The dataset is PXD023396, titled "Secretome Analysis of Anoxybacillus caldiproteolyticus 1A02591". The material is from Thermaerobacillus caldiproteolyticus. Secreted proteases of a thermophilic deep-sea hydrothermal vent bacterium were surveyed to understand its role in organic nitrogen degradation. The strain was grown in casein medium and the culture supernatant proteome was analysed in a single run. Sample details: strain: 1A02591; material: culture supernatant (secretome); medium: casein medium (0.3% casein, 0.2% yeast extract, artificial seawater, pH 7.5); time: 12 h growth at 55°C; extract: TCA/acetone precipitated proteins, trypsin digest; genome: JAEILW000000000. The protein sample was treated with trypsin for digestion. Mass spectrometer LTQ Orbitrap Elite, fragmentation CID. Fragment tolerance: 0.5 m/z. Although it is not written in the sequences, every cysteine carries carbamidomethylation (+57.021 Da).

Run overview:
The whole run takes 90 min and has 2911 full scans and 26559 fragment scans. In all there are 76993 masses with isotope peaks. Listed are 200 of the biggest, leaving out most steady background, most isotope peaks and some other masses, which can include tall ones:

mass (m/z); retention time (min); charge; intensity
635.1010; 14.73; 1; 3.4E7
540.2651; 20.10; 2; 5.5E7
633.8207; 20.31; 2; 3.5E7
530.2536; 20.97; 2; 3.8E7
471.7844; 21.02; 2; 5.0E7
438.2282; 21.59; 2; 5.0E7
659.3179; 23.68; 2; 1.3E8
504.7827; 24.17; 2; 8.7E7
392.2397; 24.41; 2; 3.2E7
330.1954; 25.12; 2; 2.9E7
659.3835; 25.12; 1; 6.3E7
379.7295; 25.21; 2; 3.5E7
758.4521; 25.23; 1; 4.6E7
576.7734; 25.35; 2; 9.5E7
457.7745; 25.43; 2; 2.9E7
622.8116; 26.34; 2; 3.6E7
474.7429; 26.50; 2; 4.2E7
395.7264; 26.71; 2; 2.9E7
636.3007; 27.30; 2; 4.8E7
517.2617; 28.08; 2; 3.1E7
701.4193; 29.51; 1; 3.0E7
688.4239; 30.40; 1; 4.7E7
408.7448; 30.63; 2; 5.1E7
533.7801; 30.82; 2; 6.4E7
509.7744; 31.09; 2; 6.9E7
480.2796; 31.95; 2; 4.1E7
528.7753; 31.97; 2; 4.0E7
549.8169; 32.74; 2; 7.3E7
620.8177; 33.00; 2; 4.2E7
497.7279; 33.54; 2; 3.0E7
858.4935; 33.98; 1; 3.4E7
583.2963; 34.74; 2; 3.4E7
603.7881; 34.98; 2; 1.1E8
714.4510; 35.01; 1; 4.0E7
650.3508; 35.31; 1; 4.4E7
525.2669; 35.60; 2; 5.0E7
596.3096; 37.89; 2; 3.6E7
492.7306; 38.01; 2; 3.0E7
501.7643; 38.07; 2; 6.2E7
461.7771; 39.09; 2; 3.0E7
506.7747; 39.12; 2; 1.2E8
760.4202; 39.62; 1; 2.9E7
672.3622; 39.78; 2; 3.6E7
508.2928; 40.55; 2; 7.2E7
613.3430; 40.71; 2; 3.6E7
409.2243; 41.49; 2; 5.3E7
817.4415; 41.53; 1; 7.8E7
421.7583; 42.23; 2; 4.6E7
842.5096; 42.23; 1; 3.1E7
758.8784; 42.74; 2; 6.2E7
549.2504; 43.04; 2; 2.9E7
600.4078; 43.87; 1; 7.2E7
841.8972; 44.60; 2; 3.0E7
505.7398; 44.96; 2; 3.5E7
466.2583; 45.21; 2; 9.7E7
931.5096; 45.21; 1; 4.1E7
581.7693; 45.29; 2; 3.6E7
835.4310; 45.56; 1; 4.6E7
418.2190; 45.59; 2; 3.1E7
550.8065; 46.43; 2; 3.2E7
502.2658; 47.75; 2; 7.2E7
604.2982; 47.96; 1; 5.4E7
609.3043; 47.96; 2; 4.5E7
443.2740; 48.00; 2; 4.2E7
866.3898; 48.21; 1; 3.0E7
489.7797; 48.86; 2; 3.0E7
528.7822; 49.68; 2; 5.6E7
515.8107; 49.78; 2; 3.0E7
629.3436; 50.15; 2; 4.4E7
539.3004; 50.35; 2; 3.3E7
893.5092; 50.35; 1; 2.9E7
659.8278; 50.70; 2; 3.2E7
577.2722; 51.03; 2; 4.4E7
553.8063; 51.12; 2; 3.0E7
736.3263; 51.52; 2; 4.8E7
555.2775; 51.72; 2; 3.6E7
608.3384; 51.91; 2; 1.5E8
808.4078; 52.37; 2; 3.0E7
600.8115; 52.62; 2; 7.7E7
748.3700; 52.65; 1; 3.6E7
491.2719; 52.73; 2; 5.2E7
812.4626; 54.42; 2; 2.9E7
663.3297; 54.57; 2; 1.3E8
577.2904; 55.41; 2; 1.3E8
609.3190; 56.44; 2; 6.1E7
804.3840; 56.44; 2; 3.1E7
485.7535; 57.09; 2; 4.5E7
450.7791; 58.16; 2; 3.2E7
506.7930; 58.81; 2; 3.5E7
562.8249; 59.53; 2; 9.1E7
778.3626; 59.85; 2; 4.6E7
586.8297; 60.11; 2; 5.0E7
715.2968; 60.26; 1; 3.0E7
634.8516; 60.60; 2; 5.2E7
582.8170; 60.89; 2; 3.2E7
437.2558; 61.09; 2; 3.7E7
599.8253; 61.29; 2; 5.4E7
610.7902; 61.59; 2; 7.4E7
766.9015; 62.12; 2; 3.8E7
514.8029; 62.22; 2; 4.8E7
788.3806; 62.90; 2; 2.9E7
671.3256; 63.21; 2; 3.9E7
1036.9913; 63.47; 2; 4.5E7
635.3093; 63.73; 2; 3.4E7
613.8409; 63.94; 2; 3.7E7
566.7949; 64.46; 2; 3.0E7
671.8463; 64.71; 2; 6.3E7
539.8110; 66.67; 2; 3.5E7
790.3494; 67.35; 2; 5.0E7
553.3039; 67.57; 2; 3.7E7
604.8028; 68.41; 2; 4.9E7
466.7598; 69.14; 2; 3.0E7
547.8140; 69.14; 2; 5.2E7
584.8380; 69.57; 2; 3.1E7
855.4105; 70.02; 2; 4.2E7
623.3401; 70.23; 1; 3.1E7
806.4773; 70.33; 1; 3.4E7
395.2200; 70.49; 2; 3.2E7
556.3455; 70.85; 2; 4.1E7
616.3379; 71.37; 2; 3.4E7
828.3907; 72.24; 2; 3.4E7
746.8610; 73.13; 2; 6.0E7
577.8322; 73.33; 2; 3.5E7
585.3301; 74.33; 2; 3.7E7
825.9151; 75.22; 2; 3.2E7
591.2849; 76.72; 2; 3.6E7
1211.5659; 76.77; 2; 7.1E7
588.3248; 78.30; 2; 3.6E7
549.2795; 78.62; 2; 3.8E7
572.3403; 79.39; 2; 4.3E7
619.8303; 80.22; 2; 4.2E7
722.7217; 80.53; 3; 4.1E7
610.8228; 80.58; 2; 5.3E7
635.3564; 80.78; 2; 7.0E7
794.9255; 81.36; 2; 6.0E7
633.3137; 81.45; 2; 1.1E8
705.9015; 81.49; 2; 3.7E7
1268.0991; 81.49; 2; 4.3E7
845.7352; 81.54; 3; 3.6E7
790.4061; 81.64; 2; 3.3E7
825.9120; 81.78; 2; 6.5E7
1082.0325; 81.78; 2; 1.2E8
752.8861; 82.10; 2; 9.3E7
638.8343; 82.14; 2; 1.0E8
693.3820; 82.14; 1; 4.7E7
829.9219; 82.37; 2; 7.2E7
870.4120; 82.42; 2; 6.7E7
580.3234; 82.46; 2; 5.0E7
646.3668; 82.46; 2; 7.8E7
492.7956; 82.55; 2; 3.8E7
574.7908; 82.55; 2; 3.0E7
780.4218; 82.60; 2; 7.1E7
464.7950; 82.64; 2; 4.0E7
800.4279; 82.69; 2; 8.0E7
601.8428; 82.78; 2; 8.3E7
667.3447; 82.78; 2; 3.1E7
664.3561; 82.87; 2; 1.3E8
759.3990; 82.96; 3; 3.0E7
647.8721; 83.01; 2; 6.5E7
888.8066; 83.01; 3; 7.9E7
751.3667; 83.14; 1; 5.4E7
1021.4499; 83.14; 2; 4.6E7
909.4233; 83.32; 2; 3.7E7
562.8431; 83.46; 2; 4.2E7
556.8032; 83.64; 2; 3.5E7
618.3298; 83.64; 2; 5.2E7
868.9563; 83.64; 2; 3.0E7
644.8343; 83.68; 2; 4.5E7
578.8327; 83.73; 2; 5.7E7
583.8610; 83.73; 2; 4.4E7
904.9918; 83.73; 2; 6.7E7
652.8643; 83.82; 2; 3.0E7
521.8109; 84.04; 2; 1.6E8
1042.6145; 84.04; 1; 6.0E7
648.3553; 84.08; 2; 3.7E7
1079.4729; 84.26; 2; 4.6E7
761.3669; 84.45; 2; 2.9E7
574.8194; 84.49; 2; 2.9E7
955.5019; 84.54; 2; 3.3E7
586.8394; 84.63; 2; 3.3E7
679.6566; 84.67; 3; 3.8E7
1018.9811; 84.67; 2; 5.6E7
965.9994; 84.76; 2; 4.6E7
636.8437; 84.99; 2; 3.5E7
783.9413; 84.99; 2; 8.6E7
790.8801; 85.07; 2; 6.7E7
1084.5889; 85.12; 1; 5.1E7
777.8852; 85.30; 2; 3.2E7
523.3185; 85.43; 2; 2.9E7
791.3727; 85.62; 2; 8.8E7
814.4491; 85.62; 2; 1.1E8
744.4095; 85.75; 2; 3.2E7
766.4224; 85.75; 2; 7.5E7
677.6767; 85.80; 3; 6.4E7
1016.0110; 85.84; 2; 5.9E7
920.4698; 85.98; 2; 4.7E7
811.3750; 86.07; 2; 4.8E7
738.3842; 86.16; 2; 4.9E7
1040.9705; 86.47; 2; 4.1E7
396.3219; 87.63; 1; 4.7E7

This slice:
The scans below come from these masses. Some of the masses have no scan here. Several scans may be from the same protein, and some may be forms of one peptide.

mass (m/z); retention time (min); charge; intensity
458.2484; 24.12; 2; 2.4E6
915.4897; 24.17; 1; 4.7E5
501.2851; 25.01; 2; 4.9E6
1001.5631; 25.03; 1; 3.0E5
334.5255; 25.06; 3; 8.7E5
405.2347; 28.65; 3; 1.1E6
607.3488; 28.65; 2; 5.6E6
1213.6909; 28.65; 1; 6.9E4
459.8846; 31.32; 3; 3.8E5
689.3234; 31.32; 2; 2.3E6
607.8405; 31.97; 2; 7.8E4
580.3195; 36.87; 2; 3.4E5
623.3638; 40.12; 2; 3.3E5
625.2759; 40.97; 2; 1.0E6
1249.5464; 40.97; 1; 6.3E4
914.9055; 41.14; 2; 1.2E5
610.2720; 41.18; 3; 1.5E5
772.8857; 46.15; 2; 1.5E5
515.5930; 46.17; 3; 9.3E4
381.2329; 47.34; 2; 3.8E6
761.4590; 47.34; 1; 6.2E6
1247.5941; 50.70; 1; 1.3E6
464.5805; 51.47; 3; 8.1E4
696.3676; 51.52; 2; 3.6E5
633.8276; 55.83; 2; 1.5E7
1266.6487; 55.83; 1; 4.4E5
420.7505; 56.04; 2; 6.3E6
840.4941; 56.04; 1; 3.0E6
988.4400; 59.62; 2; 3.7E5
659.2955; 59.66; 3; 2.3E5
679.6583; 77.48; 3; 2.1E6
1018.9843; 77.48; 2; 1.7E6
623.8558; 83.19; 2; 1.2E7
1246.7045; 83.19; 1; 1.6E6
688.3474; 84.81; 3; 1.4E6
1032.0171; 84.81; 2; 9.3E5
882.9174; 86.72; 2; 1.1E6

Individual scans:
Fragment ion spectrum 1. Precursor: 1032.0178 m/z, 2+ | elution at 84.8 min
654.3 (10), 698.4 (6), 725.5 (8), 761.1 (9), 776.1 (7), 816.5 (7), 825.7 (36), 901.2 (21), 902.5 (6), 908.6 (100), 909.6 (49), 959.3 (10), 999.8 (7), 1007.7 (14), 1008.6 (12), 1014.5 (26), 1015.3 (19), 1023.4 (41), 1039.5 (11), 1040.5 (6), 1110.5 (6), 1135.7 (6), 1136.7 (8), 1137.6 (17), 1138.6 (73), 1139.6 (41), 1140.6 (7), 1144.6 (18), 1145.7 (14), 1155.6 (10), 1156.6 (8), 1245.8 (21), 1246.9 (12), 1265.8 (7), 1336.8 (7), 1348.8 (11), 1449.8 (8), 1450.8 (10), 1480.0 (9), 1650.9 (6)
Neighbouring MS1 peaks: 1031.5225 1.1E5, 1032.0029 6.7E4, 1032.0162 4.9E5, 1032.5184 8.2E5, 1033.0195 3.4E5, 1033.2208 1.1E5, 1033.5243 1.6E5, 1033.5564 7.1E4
Assignments:
698.4  y6
908.6  y8 +PI
1007.7  y9 +V
1144.6  y10 +H
1245.8  y11 +T
1449.8  y13 +GF
725.5  y13 2+
761.1  y14 2+ +A
825.7  y15 2+ +E
1155.6  b11
816.5  y15-H2O 2+
654.3  b7-NH3
902.5  b9-NH3
1039.5  b10-NH3
1137.6  b11-H2O
1138.6  b11-NH3
1348.8  b13-NH3
959.3  b18 2+ or y18-H2O 2+
1023.4  prec-H2O 2+
909.6  y8 iso1
1040.5  b10-NH3 iso1
1139.6  b11-NH3 iso1
1145.7  y10 iso1
1156.6  b11 iso1
1246.9  y11 iso1
First choice: QGLDEAGFTHVPIMSYAVK
Chance of being right: 99%
From: Delta-aminolevulinic acid dehydratase (HNR31_000434, A0A7V9Z437, Thermaerobacillus caldiproteolyticus)

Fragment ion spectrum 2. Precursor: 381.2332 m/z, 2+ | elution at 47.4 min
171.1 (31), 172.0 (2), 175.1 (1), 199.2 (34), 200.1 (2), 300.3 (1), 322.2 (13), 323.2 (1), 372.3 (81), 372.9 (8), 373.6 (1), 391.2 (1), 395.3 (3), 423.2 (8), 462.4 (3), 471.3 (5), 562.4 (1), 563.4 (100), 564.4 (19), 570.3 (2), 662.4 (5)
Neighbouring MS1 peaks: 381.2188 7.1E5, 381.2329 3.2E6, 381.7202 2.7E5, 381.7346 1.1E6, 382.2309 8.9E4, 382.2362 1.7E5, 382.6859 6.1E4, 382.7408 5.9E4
Assignments:
391.2  y3 +MLK
462.4  y4 +A
563.4  y5 +T
662.4  y6 +V
199.2  b2 +VV
300.3  b3 +T
171.1  a2
372.3  prec-H2O 2+
564.4  y5 iso1
First choice: VVTAMLK
Chance of being right: 98%
From: GTP cyclohydrolase 1 type 2 homolog (HNR31_000261, A0A7V9Z3R7, Thermaerobacillus caldiproteolyticus)

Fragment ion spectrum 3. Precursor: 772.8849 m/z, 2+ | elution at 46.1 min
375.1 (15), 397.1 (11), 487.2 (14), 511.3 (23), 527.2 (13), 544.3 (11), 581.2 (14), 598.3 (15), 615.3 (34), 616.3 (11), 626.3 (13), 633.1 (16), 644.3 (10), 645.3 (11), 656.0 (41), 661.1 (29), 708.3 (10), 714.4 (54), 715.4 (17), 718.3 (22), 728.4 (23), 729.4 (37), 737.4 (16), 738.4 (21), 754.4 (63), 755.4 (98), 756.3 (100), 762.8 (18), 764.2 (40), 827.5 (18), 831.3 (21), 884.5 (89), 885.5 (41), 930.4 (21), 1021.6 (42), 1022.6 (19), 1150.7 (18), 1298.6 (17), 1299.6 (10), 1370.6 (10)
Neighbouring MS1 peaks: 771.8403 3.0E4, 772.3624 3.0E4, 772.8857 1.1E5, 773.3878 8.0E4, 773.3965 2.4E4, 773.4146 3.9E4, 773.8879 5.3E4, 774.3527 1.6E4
Assignments:
487.2  y4
615.3  y5 +Q
714.4  y6 +V
827.5  y7 +I
884.5  y8 +G
1021.6  y9 +H
511.3  y9 2+
1150.7  y10 +E
656.0  y11 2+ +C
737.4  y12 2+ +Y
661.1  b5
718.3  b6 +G
831.3  b7 +I
930.4  b8 +V
1370.6  b12
598.3  y5-NH3
728.4  y12-H2O 2+
633.1  a5
764.2  prec-H2O 2+
616.3  y5 iso1
715.4  y6 iso1
885.5  y8 iso1
1022.6  y9 iso1
First choice: AYCEHGIVQQAIR
Chance of being right: 99%
From: Delta-aminolevulinic acid dehydratase (HNR31_000434, A0A7V9Z437, Thermaerobacillus caldiproteolyticus)

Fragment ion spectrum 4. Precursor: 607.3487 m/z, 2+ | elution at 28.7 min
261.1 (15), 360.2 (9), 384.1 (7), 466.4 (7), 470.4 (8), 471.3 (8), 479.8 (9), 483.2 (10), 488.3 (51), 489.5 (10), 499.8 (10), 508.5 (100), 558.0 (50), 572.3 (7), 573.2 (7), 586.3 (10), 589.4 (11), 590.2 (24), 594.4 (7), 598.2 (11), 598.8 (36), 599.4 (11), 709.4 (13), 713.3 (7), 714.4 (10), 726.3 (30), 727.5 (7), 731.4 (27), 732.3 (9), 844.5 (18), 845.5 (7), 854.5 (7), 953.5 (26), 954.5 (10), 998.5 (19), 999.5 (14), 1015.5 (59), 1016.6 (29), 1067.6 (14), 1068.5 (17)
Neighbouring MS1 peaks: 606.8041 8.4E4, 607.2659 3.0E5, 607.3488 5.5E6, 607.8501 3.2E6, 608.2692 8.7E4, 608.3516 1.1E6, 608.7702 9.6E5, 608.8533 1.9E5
Assignments:
261.1  y2 +NK
360.2  y3 +V
488.3  y4 +K
731.4  y6 +QD
844.5  y7 +L
479.8  y8 2+ +N
1015.5  y9 +G
508.5  y9 2+
558.0  y10 2+ +V
483.2  b5
726.3  b7 +QD
854.5  b8 +K
953.5  b9 +V
1067.6  b10 +N
586.3  y5-NH3
713.3  y6-H2O
714.4  y6-NH3
998.5  y9-NH3
466.4  b5-NH3
594.4  b6-NH3
709.4  b7-NH3
598.8  prec-H2O 2+
489.5  y4 iso1
727.5  b7 iso1
732.3  y6 iso1
845.5  y7 iso1
954.5  b9 iso1
999.5  y9-NH3 iso1
1016.6  y9 iso1
First choice: VVGNLQDKVNK
Chance of being right: 99%
From: GTP cyclohydrolase 1 type 2 homolog (HNR31_000261, A0A7V9Z3R7, Thermaerobacillus caldiproteolyticus)

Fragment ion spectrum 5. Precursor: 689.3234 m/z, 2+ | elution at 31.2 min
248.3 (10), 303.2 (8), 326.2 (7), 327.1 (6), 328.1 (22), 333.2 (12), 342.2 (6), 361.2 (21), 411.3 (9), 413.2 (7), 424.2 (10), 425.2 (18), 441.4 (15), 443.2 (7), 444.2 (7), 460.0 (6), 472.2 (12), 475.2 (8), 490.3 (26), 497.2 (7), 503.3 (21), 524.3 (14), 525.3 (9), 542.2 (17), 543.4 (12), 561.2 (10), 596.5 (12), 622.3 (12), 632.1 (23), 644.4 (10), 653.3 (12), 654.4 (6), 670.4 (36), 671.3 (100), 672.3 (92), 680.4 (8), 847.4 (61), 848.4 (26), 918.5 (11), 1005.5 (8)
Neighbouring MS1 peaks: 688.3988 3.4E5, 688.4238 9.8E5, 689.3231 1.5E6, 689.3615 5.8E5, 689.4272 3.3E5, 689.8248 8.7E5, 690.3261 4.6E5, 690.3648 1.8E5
Assignments:
303.2  y2 +RK
475.2  y4 +GD
622.3  y5 +F
847.4  y7 +PQ
424.2  y7 2+
918.5  y8 +A
1005.5  y9 +S
596.5  y11 2+ +AD
632.1  y12 2+ +A
443.2  b5-NH3
503.3  y9 2+ or a6
680.4  prec-H2O 2+
848.4  y7 iso1
First choice: DAADSAPQFGDRK
Chance of being right: 99%
From: Delta-aminolevulinic acid dehydratase (HNR31_000434, A0A7V9Z437, Thermaerobacillus caldiproteolyticus)

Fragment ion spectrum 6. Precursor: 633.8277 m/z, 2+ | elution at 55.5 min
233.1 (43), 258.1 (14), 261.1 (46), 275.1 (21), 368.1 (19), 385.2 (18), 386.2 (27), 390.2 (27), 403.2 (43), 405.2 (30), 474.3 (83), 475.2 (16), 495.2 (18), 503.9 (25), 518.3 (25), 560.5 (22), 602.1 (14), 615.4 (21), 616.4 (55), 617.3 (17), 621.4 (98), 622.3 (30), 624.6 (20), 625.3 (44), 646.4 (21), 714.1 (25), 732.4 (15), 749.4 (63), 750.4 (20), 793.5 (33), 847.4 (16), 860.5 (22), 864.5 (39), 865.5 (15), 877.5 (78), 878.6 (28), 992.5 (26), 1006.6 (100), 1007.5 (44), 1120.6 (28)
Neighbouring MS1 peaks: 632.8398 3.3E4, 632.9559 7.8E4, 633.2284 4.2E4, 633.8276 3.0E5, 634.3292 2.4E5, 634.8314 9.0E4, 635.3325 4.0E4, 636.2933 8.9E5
Assignments:
275.1  y2 +QK
403.2  y3 +Q
474.3  y4 +A
621.4  y5 +F
749.4  y6 +Q
877.5  y7 +Q
1006.6  y8 +E
503.9  y8 2+
560.5  y9 2+ +L
261.1  b2 +FL
390.2  b3 +E
518.3  b4 +Q
646.4  b5 +Q
793.5  b6 +F
864.5  b7 +A
992.5  b8 +Q
1120.6  b9 +Q
385.2  y3-H2O
386.2  y3-NH3
732.4  y6-NH3
860.5  y7-NH3
847.4  b7-NH3
233.1  a2
625.3  prec-H2O 2+
475.2  y4 iso1
622.3  y5 iso1
750.4  y6 iso1
865.5  b7 iso1
878.6  y7 iso1
1007.5  y8 iso1
First choice: FLEQQFAQQK
Chance of being right: 99%
From: GTP cyclohydrolase 1 type 2 homolog (HNR31_000261, A0A7V9Z3R7, Thermaerobacillus caldiproteolyticus)

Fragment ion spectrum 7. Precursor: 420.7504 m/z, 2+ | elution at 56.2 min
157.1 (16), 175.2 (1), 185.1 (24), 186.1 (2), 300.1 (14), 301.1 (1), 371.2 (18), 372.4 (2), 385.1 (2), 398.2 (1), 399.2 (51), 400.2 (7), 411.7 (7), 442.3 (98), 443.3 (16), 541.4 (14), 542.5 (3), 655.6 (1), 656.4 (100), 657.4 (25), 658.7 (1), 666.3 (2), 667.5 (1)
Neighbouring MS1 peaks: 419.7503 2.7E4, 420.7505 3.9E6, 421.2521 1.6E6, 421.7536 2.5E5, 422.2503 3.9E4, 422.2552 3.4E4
Assignments:
442.3  y4
541.4  y5 +V
656.4  y6 +D
185.1  b2 +AL
300.1  b3 +D
399.2  b4 +V
666.3  b7 +PAV
371.2  a4
157.1  a2 or y1-H2O
411.7  prec-H2O 2+
400.2  b4 iso1
443.3  y4 iso1
542.5  y5 iso1
657.4  y6 iso1
667.5  b7 iso1
First choice: ALDVPAVR
Chance of being right: 99%
From: GTP cyclohydrolase 1 type 2 homolog (HNR31_000261, A0A7V9Z3R7, Thermaerobacillus caldiproteolyticus)

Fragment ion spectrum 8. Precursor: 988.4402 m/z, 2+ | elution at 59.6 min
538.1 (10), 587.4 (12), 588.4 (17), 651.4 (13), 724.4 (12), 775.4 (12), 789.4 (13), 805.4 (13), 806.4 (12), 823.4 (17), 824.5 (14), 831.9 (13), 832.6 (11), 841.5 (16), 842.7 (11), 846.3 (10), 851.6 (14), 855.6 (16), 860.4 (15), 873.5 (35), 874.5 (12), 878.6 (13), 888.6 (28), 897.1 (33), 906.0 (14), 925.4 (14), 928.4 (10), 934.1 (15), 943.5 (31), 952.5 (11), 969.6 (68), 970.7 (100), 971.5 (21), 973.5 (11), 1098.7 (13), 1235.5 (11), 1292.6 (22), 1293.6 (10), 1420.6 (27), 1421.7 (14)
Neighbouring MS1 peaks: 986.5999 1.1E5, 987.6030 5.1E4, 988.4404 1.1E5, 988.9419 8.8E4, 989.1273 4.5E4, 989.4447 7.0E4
Assignments:
651.4  y5
928.4  y7 +NY
1098.7  y9 +IG
1235.5  y10 +H
1292.6  y11 +G
1420.6  y13 +GA
831.9  y16 2+ +GNA
888.6  y17 2+ +L
878.6  b10
855.6  b17 2+
724.4  b9-NH3
860.4  b10-H2O
973.5  b11-H2O
897.1  b18-H2O 2+
1293.6  y11 iso1
1421.7  y13 iso1
First choice: EALGNAGAGHIGNYSHCTF
Chance of being right: 99%
From: GTP cyclohydrolase 1 type 2 homolog (HNR31_000261, A0A7V9Z3R7, Thermaerobacillus caldiproteolyticus)

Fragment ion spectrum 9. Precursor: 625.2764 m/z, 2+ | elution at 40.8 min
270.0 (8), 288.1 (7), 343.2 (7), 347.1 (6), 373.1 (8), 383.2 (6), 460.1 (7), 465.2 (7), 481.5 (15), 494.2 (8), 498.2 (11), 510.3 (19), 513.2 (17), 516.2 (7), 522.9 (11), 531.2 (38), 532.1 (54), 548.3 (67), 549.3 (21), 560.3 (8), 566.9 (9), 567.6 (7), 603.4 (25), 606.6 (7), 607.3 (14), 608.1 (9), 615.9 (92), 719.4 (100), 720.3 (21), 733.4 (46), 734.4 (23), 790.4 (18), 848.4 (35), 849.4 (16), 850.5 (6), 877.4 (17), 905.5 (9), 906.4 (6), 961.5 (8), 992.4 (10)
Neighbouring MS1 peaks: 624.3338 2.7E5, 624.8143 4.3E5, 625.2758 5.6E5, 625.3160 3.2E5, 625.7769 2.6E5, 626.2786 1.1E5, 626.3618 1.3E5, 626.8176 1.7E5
Compared with scan 5, this peptide measures about 128.09 Da lighter. Shifted by that mass: that scan's y4 to 347.1 (y3 here), y5 to 494.2 (y4 here), y7 to 719.4 (y6 here), y8 to 790.4 (y7 here), y9 to 877.4 (y8 here).
Assignments:
347.1  y3 +GDR
494.2  y4 +F
719.4  y6 +PQ
790.4  y7 +A
877.4  y8 +S
992.4  y9 +D
532.1  y10 2+ +A
373.1  b4
460.1  b5 +S
531.2  b6 +A
513.2  b6-H2O
615.9  prec-H2O 2+
720.3  y6 iso1
First choice: DAADSAPQFGDR
Chance of being right: 99%
From: Delta-aminolevulinic acid dehydratase (HNR31_000434, A0A7V9Z437, Thermaerobacillus caldiproteolyticus)

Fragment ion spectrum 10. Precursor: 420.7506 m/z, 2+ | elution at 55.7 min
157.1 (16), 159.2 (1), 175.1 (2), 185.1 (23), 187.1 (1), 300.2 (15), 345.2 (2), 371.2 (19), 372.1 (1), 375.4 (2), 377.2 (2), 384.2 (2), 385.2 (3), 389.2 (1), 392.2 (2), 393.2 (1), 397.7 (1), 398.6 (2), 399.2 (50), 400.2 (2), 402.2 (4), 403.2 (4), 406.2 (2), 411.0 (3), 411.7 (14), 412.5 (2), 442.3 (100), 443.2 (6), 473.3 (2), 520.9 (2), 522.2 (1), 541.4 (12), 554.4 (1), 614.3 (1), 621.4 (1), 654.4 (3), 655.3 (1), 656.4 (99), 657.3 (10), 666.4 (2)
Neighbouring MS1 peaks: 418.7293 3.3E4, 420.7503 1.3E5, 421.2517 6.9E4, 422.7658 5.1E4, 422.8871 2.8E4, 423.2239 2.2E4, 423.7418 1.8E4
The same precursor as scan 7 and at about the same time. The peaks in common include that scan's b2, b3, b4, b7, y4, y5 and y6.
Assignments:
442.3  y4
541.4  y5 +V
656.4  y6 +D
385.2  y7 2+ +L
185.1  b2 +AL
300.2  b3 +D
399.2  b4 +V
666.4  b7 +PAV
371.2  a4
157.1  y1-H2O or a2
411.7  prec-H2O 2+
400.2  b4 iso1
443.2  y4 iso1
657.3  y6 iso1
First choice: ALDVPAVR
Chance of being right: 99%
From: GTP cyclohydrolase 1 type 2 homolog (HNR31_000261, A0A7V9Z3R7, Thermaerobacillus caldiproteolyticus)

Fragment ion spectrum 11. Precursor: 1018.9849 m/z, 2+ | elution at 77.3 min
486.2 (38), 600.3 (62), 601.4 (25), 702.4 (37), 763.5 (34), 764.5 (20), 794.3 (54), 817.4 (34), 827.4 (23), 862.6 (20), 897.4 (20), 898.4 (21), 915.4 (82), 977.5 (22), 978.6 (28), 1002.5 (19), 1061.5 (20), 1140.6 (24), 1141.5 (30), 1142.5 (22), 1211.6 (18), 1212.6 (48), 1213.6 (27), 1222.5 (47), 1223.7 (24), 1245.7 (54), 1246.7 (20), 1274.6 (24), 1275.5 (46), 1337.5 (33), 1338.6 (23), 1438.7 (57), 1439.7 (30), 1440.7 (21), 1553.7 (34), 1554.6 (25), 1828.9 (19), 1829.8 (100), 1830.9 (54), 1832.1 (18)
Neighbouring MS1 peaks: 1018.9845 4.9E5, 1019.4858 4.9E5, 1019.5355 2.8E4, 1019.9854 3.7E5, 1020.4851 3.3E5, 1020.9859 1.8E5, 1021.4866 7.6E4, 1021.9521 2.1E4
Assignments:
600.3  y5
763.5  y6 +Y
862.6  y7 +V
977.5  y8 +D
1140.6  y9 +Y
1211.6  y10 +A
1439.7  y12 +EV
1828.9  y15 +PYE
915.4  y15 2+
897.4  b8
1274.6  b11 +YDV
486.2  y4-NH3
601.4  y5 iso1
764.5  y6 iso1
1440.7  y12 iso1
First choice: AHPYEEVAYDVYPLENK
Chance of being right: 99%
From: GTP cyclohydrolase 1 type 2 homolog (HNR31_000261, A0A7V9Z3R7, Thermaerobacillus caldiproteolyticus)

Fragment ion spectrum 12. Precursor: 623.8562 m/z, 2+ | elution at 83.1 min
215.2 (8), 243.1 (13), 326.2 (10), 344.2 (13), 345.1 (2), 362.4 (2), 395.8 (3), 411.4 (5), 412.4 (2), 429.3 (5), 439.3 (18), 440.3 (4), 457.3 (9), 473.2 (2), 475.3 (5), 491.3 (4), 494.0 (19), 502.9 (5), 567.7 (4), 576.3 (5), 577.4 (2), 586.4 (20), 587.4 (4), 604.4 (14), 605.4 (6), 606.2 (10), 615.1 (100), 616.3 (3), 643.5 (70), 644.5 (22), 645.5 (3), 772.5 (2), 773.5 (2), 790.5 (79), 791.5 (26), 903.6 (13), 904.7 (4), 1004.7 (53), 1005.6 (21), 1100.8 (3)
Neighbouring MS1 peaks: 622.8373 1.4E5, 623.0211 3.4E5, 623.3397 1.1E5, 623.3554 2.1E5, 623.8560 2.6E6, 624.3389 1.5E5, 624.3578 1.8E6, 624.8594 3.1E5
Assignments:
475.3  y4
643.5  y6 +PA
790.5  y7 +F
395.8  y7 2+
903.6  y8 +I
1004.7  y9 +T
502.9  y9 2+
567.7  y10 2+ +E
243.1  b2 +IE
344.2  b3 +T
457.3  b4 +I
604.4  b5 +F
1100.8  b10
494.0  y9-H2O 2+
326.2  b3-H2O
439.3  b4-H2O
586.4  b5-H2O
215.2  a2
429.3  a4
576.3  a5
615.1  prec-H2O 2+
440.3  b4-H2O iso1
587.4  b5-H2O iso1
605.4  b5 iso1
644.5  y6 iso1
791.5  y7 iso1
904.7  y8 iso1
1005.6  y9 iso1
First choice: IETIFPASLQK
Chance of being right: 99%
From: GTP cyclohydrolase 1 type 2 homolog (HNR31_000261, A0A7V9Z3R7, Thermaerobacillus caldiproteolyticus)

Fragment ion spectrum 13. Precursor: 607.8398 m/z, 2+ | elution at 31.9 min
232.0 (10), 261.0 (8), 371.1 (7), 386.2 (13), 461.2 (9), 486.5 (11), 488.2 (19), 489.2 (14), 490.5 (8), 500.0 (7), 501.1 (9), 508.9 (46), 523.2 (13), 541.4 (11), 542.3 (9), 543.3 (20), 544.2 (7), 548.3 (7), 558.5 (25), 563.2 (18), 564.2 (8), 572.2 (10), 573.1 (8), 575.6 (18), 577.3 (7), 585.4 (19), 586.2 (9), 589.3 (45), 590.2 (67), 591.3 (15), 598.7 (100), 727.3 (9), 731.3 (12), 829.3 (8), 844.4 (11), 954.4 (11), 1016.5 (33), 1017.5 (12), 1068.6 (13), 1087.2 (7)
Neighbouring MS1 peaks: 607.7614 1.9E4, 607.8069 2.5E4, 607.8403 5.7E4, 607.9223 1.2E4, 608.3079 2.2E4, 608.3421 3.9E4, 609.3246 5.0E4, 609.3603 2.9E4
Against scan 4, this peptide measures about 0.98 Da heavier. The peaks in common include that scan's y2, y4, y6, y7, y9 2+ and y10 2+.
Assignments:
261.0  y2 +NK
488.2  y4 +KV
731.3  y6 +QD
844.4  y7 +L
1016.5  y9 +GN(deam)
508.9  y9 2+
558.5  y10 2+ +V
371.1  b4
727.3  b7 +LQD
954.4  b9 +KV
1068.6  b10 +N
598.7  prec-H2O 2+
1017.5  y9 iso1
First choice: VVGN(deam)LQDKVNK
Chance of being right: 98%
From: GTP cyclohydrolase 1 type 2 homolog (HNR31_000261, A0A7V9Z3R7, Thermaerobacillus caldiproteolyticus)

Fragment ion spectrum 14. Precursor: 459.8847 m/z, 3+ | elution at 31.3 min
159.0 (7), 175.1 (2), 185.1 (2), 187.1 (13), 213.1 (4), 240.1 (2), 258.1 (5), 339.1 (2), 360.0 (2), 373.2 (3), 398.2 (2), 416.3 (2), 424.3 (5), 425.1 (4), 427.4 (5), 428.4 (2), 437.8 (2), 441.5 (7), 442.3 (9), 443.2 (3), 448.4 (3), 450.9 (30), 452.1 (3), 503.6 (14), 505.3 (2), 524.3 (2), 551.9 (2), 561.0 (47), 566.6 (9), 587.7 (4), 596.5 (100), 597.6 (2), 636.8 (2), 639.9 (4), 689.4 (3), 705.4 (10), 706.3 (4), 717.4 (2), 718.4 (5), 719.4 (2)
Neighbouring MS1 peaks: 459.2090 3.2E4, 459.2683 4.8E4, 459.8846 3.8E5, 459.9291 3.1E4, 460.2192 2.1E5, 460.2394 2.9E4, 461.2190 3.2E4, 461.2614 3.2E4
Assignments:
424.3  y7 2+
503.6  y9 2+ +SA
561.0  y10 2+ +D
596.5  y11 2+ +A
187.1  b2 +DA
258.1  b3 +A
373.2  b4 +D
450.9  y8-H2O 2+
442.3  b5-H2O
159.0  a2
443.2  b5-H2O iso1
First choice: DAADSAPQFGDRK
Chance of being right: 90%
From: Delta-aminolevulinic acid dehydratase (HNR31_000434, A0A7V9Z437, Thermaerobacillus caldiproteolyticus)

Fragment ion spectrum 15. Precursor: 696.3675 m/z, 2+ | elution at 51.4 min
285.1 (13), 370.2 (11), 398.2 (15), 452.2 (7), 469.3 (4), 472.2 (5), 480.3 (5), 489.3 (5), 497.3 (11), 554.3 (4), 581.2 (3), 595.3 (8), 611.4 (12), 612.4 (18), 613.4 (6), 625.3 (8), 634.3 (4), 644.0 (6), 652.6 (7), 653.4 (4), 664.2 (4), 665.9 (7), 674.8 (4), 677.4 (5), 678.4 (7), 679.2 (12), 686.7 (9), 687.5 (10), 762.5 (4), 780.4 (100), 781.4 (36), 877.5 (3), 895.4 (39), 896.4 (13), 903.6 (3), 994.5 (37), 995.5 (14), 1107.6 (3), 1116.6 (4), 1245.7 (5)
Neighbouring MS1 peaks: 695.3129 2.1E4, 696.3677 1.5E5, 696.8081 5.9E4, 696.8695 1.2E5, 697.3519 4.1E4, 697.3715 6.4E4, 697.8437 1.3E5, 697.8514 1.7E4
Assignments:
489.3  y4
780.4  y7 +PGH
895.4  y8 +D
994.5  y9 +V
1107.6  y10 +I
554.3  y10 2+
611.4  y11 2+ +N
285.1  b3 +GLN
398.2  b4 +I
497.3  b5 +V
612.4  b6 +D
903.6  b9 +PGH
452.2  b9 2+
1116.6  b11 +NV
1245.7  b12 +E
472.2  y4-NH3
762.5  y7-H2O
877.5  y8-H2O
480.3  b5-NH3
595.3  b6-NH3
370.2  a4
469.3  a5
687.5  prec-H2O 2+
613.4  b6 iso1
781.4  y7 iso1
896.4  y8 iso1
995.5  y9 iso1
First choice: GLNIVDPGHNVEK
Chance of being right: 99%
From: GTP cyclohydrolase 1 type 2 homolog (HNR31_000261, A0A7V9Z3R7, Thermaerobacillus caldiproteolyticus)

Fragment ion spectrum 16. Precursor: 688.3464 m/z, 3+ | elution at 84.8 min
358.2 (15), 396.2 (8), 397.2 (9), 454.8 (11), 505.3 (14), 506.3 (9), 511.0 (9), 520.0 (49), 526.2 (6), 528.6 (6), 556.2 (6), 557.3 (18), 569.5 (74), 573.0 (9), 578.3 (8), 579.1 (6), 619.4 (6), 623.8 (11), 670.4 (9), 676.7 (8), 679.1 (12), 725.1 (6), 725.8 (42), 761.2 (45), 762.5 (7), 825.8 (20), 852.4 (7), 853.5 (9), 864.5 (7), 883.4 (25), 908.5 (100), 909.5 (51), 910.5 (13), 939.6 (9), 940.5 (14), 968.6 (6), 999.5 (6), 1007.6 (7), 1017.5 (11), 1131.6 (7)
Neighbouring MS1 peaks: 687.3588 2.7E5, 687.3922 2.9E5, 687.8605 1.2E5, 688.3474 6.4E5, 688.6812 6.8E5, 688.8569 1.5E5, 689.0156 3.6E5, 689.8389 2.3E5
Same neutral mass as scan 1, in a different charge state and at about the same time. Recurring here: scan 1's y8, y9, y13 2+, y14 2+ and y15 2+.
Assignments:
908.5  y8
454.8  y8 2+
1007.6  y9 +V
573.0  y10 2+ +H
623.8  y11 2+ +T
725.8  y13 2+ +GF
761.2  y14 2+ +A
825.8  y15 2+ +E
883.4  y16 2+ +D
939.6  y17 2+ +L
528.6  b10 2+
578.3  b11 2+ +V
396.2  b4-H2O
397.2  b4-NH3
526.2  b5-NH3
520.0  b10-H2O 2+
569.5  b11-H2O 2+
First choice: QGLDEAGFTHVPIMSYAVK
Chance of being right: 99%
From: Delta-aminolevulinic acid dehydratase (HNR31_000434, A0A7V9Z437, Thermaerobacillus caldiproteolyticus)

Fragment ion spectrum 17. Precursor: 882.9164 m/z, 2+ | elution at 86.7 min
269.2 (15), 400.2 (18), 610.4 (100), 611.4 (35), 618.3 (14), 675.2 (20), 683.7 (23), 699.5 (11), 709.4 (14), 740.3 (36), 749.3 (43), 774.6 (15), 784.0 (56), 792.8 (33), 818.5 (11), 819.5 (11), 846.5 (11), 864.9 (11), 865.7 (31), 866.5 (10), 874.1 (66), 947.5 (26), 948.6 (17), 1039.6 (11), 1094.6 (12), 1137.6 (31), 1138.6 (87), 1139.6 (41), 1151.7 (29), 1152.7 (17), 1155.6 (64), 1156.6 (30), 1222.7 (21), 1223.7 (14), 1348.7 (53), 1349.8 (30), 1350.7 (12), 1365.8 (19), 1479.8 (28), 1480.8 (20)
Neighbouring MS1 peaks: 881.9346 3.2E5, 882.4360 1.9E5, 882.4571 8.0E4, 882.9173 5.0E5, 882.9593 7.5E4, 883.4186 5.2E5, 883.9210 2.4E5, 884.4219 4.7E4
Compared with scan 1, the neutral mass is about 298.20 Da lighter. Recurring here: that scan's b11. Moved by the same mass: scan 1's y6 to 400.2 (y3 here), y8 to 610.4 (y5 here), y9 to 709.4 (y6 here), y10 to 846.5 (y7 here), y11 to 947.5 (y8 here).
Assignments:
269.2  y2 +SY
400.2  y3 +M
610.4  y5 +PI
709.4  y6 +V
846.5  y7 +H
947.5  y8 +T
1094.6  y9 +F
1151.7  y10 +G
1222.7  y11 +A
818.5  b8
1155.6  b11 +THV
1365.8  b13 +PI
1039.6  b10-NH3
1137.6  b11-H2O
1138.6  b11-NH3
1348.7  b13-NH3
1479.8  b14-NH3
874.1  prec-H2O 2+
611.4  y5 iso1
948.6  y8 iso1
1139.6  b11-NH3 iso1
1152.7  y10 iso1
1156.6  b11 iso1
1223.7  y11 iso1
1349.8  b13-NH3 iso1
1480.8  b14-NH3 iso1
First choice: QGLDEAGFTHVPIMSY
Chance of being right: 99%
From: Delta-aminolevulinic acid dehydratase (HNR31_000434, A0A7V9Z437, Thermaerobacillus caldiproteolyticus)

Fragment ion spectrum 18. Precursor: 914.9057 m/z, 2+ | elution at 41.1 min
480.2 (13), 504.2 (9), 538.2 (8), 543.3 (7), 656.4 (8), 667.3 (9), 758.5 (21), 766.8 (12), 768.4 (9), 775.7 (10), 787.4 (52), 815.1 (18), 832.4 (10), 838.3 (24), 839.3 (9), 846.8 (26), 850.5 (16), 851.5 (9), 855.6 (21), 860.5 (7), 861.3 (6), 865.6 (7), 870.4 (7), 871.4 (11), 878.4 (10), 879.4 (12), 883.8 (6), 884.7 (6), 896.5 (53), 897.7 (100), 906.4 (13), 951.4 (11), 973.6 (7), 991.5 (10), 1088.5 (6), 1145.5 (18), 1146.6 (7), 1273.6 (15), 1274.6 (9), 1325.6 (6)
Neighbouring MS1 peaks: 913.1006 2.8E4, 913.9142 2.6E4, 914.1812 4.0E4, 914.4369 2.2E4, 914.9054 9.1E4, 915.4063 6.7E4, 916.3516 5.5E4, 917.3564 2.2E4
Compared with scan 8, this peptide measures about 147.07 Da lighter. The peaks in common include that scan's b10 and b17 2+. Shifted by that mass: scan 8's y5 to 504.2 (y4 here), y9 to 951.4 (y8 here), y10 to 1088.5 (y9 here), y11 to 1145.5 (y10 here), y13 to 1273.6 (y12 here).
Assignments:
504.2  y4
838.3  y7 +GNY
951.4  y8 +I
1088.5  y9 +H
1145.5  y10 +G
1273.6  y12 +GA
758.5  y15 2+ +GNA
815.1  y16 2+ +L
878.4  b10
991.5  b11 +I
1325.6  b14 +GNY
855.6  b17 2+ +SHC
538.2  b6-H2O
860.5  b10-H2O
973.6  b11-H2O
656.4  a8
667.3  y5 or b8-NH3
850.5  y17 2+ or a10
839.3  y7 iso1
1146.6  y10 iso1
1274.6  y12 iso1
First choice: EALGNAGAGHIGNYSHCT
Chance of being right: 99%
From: GTP cyclohydrolase 1 type 2 homolog (HNR31_000261, A0A7V9Z3R7, Thermaerobacillus caldiproteolyticus)

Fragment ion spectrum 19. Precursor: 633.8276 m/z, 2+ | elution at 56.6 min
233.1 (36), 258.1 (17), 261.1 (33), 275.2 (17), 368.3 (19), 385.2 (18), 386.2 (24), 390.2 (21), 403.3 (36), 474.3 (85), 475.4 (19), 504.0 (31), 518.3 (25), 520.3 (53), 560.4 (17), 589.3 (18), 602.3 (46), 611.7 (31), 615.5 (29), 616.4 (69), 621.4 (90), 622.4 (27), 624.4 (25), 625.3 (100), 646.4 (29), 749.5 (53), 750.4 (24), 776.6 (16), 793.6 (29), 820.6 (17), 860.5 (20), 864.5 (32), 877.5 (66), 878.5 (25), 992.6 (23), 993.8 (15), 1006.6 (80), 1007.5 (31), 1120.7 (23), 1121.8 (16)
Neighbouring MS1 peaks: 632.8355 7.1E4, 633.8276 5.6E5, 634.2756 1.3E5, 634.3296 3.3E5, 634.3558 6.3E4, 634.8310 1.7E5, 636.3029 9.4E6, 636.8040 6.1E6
The same precursor as scan 6. Shared peaks include scan 6's y3, y4, y5, y6, y7, y8, y8 2+ and y9 2+.
Assignments:
275.2  y2 +QK
403.3  y3 +Q
474.3  y4 +A
621.4  y5 +F
749.5  y6 +Q
877.5  y7 +Q
1006.6  y8 +E
504.0  y8 2+
560.4  y9 2+ +L
261.1  b2 +FL
390.2  b3 +E
518.3  b4 +Q
646.4  b5 +Q
864.5  b7 +FA
992.6  b8 +Q
1120.7  b9 +Q
258.1  y2-NH3
385.2  y3-H2O
386.2  y3-NH3
860.5  y7-NH3
233.1  a2
625.3  prec-H2O 2+
475.4  y4 iso1
622.4  y5 iso1
750.4  y6 iso1
878.5  y7 iso1
993.8  b8 iso1
1007.5  y8 iso1
1121.8  b9 iso1
First choice: FLEQQFAQQK
Chance of being right: 99%
From: GTP cyclohydrolase 1 type 2 homolog (HNR31_000261, A0A7V9Z3R7, Thermaerobacillus caldiproteolyticus)

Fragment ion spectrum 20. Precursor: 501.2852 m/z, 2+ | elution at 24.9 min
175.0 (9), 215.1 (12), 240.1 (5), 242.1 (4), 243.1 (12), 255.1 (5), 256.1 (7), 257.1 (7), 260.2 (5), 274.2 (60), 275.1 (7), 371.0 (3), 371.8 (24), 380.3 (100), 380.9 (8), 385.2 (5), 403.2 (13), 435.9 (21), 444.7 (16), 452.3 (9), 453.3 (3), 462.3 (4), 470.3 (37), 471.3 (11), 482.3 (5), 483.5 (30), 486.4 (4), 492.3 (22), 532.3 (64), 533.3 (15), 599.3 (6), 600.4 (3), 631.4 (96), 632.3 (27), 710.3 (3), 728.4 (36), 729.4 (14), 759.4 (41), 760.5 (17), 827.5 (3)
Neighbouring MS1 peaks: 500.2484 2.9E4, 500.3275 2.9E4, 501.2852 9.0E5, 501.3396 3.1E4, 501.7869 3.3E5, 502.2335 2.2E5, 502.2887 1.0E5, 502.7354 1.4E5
Assignments:
175.0  y1 +R
274.2  y2 +V
403.2  y3 +E
532.3  y4 +E
631.4  y5 +V
759.4  y6 +K
380.3  y6 2+
444.7  y7 2+ +E
243.1  b2 +LE
470.3  b4 +KV
599.3  b5 +E
728.4  b6 +E
827.5  b7 +V
256.1  y2-H2O
385.2  y3-H2O
435.9  y7-H2O 2+
452.3  b4-H2O
710.3  b6-H2O
215.1  a2
492.3  prec-H2O 2+
471.3  b4 iso1
533.3  y4 iso1
600.4  b5 iso1
632.3  y5 iso1
729.4  b6 iso1
760.5  y6 iso1
First choice: LEKVEEVR
Chance of being right: 99%
From: GTP cyclohydrolase 1 type 2 homolog (HNR31_000261, A0A7V9Z3R7, Thermaerobacillus caldiproteolyticus)

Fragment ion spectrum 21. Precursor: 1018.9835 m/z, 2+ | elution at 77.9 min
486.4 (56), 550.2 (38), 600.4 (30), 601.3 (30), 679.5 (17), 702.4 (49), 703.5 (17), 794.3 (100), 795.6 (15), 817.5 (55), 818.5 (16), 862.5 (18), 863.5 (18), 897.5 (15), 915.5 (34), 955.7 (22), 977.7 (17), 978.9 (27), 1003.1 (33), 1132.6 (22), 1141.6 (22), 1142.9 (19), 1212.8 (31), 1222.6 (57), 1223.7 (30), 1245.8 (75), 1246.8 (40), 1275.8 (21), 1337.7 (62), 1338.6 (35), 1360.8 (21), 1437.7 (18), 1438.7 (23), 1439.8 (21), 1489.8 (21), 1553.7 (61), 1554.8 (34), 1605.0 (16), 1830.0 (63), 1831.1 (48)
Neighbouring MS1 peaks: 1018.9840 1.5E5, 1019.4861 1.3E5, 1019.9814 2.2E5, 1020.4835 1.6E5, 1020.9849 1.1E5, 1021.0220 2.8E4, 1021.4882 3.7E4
Same precursor as scan 11. Recurring here: scan 11's b8, y5, y7 and y8.
Assignments:
600.4  y5
862.5  y7 +VY
977.7  y8 +D
897.5  b8
1437.7  b12
First choice: AHPYEEVAYDVYPLENK
Chance of being right: 90%
From: GTP cyclohydrolase 1 type 2 homolog (HNR31_000261, A0A7V9Z3R7, Thermaerobacillus caldiproteolyticus)

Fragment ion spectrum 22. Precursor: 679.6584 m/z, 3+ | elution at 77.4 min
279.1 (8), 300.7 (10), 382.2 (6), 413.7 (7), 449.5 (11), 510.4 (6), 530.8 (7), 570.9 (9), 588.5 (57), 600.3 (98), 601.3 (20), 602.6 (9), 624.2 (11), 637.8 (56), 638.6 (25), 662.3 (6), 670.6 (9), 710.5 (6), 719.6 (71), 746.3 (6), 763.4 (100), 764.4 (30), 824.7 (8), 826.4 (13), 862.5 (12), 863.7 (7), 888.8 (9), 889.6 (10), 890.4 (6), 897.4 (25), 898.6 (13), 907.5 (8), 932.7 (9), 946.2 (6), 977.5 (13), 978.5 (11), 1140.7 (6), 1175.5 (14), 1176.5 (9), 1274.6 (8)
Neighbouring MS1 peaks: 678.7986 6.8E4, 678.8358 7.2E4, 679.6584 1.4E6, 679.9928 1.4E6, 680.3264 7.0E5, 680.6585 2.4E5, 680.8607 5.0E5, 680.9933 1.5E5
Same neutral mass as scan 21, in a different charge state and at about the same time. Recurring here: scan 21's b8, y5, y7 and y8.
Assignments:
600.3  y5
300.7  y5 2+
763.4  y6 +Y
382.2  y6 2+
862.5  y7 +V
977.5  y8 +D
1140.7  y9 +Y
570.9  y9 2+
826.4  b7
413.7  b7 2+
897.4  b8 +A
449.5  b8 2+
530.8  b9 2+ +Y
1175.5  b10 +D
588.5  b10 2+
1274.6  b11 +V
637.8  b11 2+
719.6  b12 2+ +Y
824.7  b14 2+ +PL
888.8  b15 2+ +E
946.2  b16 2+ +N
746.3  y6-NH3
710.5  b12-H2O 2+
601.3  y5 iso1
764.4  y6 iso1
898.6  b8 iso1
1176.5  b10 iso1
First choice: AHPYEEVAYDVYPLENK
Chance of being right: 99%
From: GTP cyclohydrolase 1 type 2 homolog (HNR31_000261, A0A7V9Z3R7, Thermaerobacillus caldiproteolyticus)

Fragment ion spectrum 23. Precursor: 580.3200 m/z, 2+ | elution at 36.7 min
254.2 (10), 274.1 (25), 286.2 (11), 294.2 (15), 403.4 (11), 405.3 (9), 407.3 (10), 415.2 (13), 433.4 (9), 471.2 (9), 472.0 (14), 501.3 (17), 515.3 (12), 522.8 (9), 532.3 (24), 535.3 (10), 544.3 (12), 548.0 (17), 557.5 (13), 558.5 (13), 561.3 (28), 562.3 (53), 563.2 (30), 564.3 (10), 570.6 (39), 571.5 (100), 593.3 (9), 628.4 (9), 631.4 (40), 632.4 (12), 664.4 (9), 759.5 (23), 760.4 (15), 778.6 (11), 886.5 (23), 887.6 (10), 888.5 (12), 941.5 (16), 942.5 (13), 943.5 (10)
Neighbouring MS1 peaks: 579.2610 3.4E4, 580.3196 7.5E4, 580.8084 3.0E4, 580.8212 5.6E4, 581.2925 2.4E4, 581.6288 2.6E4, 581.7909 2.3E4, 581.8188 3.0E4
Relative to scan 20, this peptide measures about 158.07 Da heavier. The peaks in common include scan 20's y2, y3, y4, y5 and y6. Moved by the same mass: scan 20's b4 to 628.4 (b6 here), b6 to 886.5 (b8 here).
Assignments:
274.1  y2 +VR
403.4  y3 +E
532.3  y4 +E
631.4  y5 +V
759.5  y6 +K
888.5  y7 +E
628.4  b6
886.5  b8 +EE
515.3  y4-NH3
254.2  b3-H2O
571.5  prec-H2O 2+
632.4  y5 iso1
887.6  b8 iso1
First choice: GTLEKVEEVR
Chance of being right: 99%
From: GTP cyclohydrolase 1 type 2 homolog (HNR31_000261, A0A7V9Z3R7, Thermaerobacillus caldiproteolyticus)

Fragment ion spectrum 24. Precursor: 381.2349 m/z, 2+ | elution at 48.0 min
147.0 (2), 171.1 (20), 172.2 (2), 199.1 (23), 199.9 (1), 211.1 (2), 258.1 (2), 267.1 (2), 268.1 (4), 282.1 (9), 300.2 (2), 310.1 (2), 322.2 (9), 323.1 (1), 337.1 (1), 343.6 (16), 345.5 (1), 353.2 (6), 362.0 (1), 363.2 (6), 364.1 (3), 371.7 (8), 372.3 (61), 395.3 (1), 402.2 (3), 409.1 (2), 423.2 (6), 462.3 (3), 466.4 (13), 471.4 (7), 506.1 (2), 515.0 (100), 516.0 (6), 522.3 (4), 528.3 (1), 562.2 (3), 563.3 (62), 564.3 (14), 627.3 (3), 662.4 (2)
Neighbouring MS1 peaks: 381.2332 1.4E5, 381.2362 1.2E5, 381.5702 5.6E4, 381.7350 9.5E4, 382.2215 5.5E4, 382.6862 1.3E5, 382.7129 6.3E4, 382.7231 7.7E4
Same precursor as scan 2. The peaks in common include scan 2's b2, y4, y5 and y6.
Assignments:
147.0  y1 +K
462.3  y4 +AML
563.3  y5 +T
662.4  y6 +V
199.1  b2 +VV
353.2  b4-H2O
171.1  a2
282.1  b3-H2O or y5 2+
372.3  prec-H2O 2+
564.3  y5 iso1
First choice: VVTAMLK
Chance of being right: 90%
From: GTP cyclohydrolase 1 type 2 homolog (HNR31_000261, A0A7V9Z3R7, Thermaerobacillus caldiproteolyticus)

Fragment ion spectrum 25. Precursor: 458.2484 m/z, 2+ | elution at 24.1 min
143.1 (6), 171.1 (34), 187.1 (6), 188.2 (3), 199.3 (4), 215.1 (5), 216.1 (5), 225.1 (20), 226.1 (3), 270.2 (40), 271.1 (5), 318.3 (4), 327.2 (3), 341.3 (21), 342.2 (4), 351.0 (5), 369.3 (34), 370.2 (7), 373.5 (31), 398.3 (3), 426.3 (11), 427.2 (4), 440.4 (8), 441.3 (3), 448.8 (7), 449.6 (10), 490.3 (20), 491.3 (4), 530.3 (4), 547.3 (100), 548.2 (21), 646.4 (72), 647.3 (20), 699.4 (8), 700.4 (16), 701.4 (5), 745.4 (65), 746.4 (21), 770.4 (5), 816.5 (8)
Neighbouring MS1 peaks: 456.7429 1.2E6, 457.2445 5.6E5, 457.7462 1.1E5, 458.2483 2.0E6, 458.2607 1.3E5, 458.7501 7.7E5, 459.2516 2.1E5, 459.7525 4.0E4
Assignments:
318.3  y3 +GNK
490.3  y5 +GD
547.3  y6 +G
646.4  y7 +V
745.4  y8 +V
373.5  y8 2+
816.5  y9 +A
171.1  b2 +VA
270.2  b3 +V
369.3  b4 +V
426.3  b5 +G
530.3  y6-NH3
143.1  a2
341.3  a4
398.3  a5
370.2  b4 iso1
427.2  b5 iso1
491.3  y5 iso1
548.2  y6 iso1
647.3  y7 iso1
746.4  y8 iso1
First choice: VAVVGGDGNK
Chance of being right: 99%
From: GTP cyclohydrolase 1 type 2 homolog (HNR31_000261, A0A7V9Z3R7, Thermaerobacillus caldiproteolyticus)

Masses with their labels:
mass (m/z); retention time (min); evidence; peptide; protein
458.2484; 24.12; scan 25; VAVVGGDGNK; GTP cyclohydrolase 1 type 2 homolog (A0A7V9Z3R7)
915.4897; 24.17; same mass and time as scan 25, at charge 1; VAVVGGDGNK; GTP cyclohydrolase 1 type 2 homolog (A0A7V9Z3R7)
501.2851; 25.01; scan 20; LEKVEEVR; GTP cyclohydrolase 1 type 2 homolog (A0A7V9Z3R7)
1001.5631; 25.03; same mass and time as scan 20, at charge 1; LEKVEEVR; GTP cyclohydrolase 1 type 2 homolog (A0A7V9Z3R7)
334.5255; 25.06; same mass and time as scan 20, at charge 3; LEKVEEVR; GTP cyclohydrolase 1 type 2 homolog (A0A7V9Z3R7)
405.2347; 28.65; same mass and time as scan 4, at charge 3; VVGNLQDKVNK; GTP cyclohydrolase 1 type 2 homolog (A0A7V9Z3R7)
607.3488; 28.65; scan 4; VVGNLQDKVNK; GTP cyclohydrolase 1 type 2 homolog (A0A7V9Z3R7)
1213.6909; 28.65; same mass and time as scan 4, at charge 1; VVGNLQDKVNK; GTP cyclohydrolase 1 type 2 homolog (A0A7V9Z3R7)
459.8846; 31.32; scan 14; DAADSAPQFGDRK; Delta-aminolevulinic acid dehydratase (A0A7V9Z437)
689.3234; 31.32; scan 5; DAADSAPQFGDRK; Delta-aminolevulinic acid dehydratase (A0A7V9Z437)
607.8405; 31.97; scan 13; VVGN(deam)LQDKVNK; GTP cyclohydrolase 1 type 2 homolog (A0A7V9Z3R7)
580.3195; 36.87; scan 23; GTLEKVEEVR; GTP cyclohydrolase 1 type 2 homolog (A0A7V9Z3R7)
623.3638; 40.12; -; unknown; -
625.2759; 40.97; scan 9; DAADSAPQFGDR; Delta-aminolevulinic acid dehydratase (A0A7V9Z437)
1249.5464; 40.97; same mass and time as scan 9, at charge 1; DAADSAPQFGDR; Delta-aminolevulinic acid dehydratase (A0A7V9Z437)
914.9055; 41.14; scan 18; EALGNAGAGHIGNYSHCT; GTP cyclohydrolase 1 type 2 homolog (A0A7V9Z3R7)
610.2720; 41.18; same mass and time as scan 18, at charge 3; EALGNAGAGHIGNYSHCT; GTP cyclohydrolase 1 type 2 homolog (A0A7V9Z3R7)
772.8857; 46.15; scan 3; AYCEHGIVQQAIR; Delta-aminolevulinic acid dehydratase (A0A7V9Z437)
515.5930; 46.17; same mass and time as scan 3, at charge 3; AYCEHGIVQQAIR; Delta-aminolevulinic acid dehydratase (A0A7V9Z437)
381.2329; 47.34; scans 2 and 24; VVTAMLK; GTP cyclohydrolase 1 type 2 homolog (A0A7V9Z3R7)
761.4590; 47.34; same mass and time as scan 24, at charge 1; VVTAMLK; GTP cyclohydrolase 1 type 2 homolog (A0A7V9Z3R7)
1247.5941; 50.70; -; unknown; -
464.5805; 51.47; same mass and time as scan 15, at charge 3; GLNIVDPGHNVEK; GTP cyclohydrolase 1 type 2 homolog (A0A7V9Z3R7)
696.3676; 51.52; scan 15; GLNIVDPGHNVEK; GTP cyclohydrolase 1 type 2 homolog (A0A7V9Z3R7)
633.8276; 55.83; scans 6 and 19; FLEQQFAQQK; GTP cyclohydrolase 1 type 2 homolog (A0A7V9Z3R7)
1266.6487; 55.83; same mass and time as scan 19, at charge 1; FLEQQFAQQK; GTP cyclohydrolase 1 type 2 homolog (A0A7V9Z3R7)
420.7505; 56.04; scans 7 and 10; ALDVPAVR; GTP cyclohydrolase 1 type 2 homolog (A0A7V9Z3R7)
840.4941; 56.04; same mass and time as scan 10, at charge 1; ALDVPAVR; GTP cyclohydrolase 1 type 2 homolog (A0A7V9Z3R7)
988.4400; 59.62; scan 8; EALGNAGAGHIGNYSHCTF; GTP cyclohydrolase 1 type 2 homolog (A0A7V9Z3R7)
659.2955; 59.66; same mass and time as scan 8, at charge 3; EALGNAGAGHIGNYSHCTF; GTP cyclohydrolase 1 type 2 homolog (A0A7V9Z3R7)
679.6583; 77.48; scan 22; AHPYEEVAYDVYPLENK; GTP cyclohydrolase 1 type 2 homolog (A0A7V9Z3R7)
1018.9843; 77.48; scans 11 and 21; AHPYEEVAYDVYPLENK; GTP cyclohydrolase 1 type 2 homolog (A0A7V9Z3R7)
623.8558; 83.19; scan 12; IETIFPASLQK; GTP cyclohydrolase 1 type 2 homolog (A0A7V9Z3R7)
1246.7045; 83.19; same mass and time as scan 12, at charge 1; IETIFPASLQK; GTP cyclohydrolase 1 type 2 homolog (A0A7V9Z3R7)
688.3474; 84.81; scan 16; QGLDEAGFTHVPIMSYAVK; Delta-aminolevulinic acid dehydratase (A0A7V9Z437)
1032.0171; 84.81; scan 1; QGLDEAGFTHVPIMSYAVK; Delta-aminolevulinic acid dehydratase (A0A7V9Z437)
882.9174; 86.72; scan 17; QGLDEAGFTHVPIMSY; Delta-aminolevulinic acid dehydratase (A0A7V9Z437)

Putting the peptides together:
- Scans 1, 3, 5, 9, 14, 16 and 17: 5 peptides of Delta-aminolevulinic acid dehydratase (HNR31_000434, A0A7V9Z437, Thermaerobacillus caldiproteolyticus). These scans cover residues 93-105, 178-196 and 207-219 of its 325 residues.
- Scans 2, 4, 6, 7, 8, 10, 11, 12, 13, 15, 18, 19, 20, 21, 22, 23, 24 and 25: 12 peptides of GTP cyclohydrolase 1 type 2 homolog (HNR31_000261, A0A7V9Z3R7, Thermaerobacillus caldiproteolyticus). These scans cover residues 154-172, 194-214, 216-239, 267-295, 325-337 and 346-355 of its 373 residues.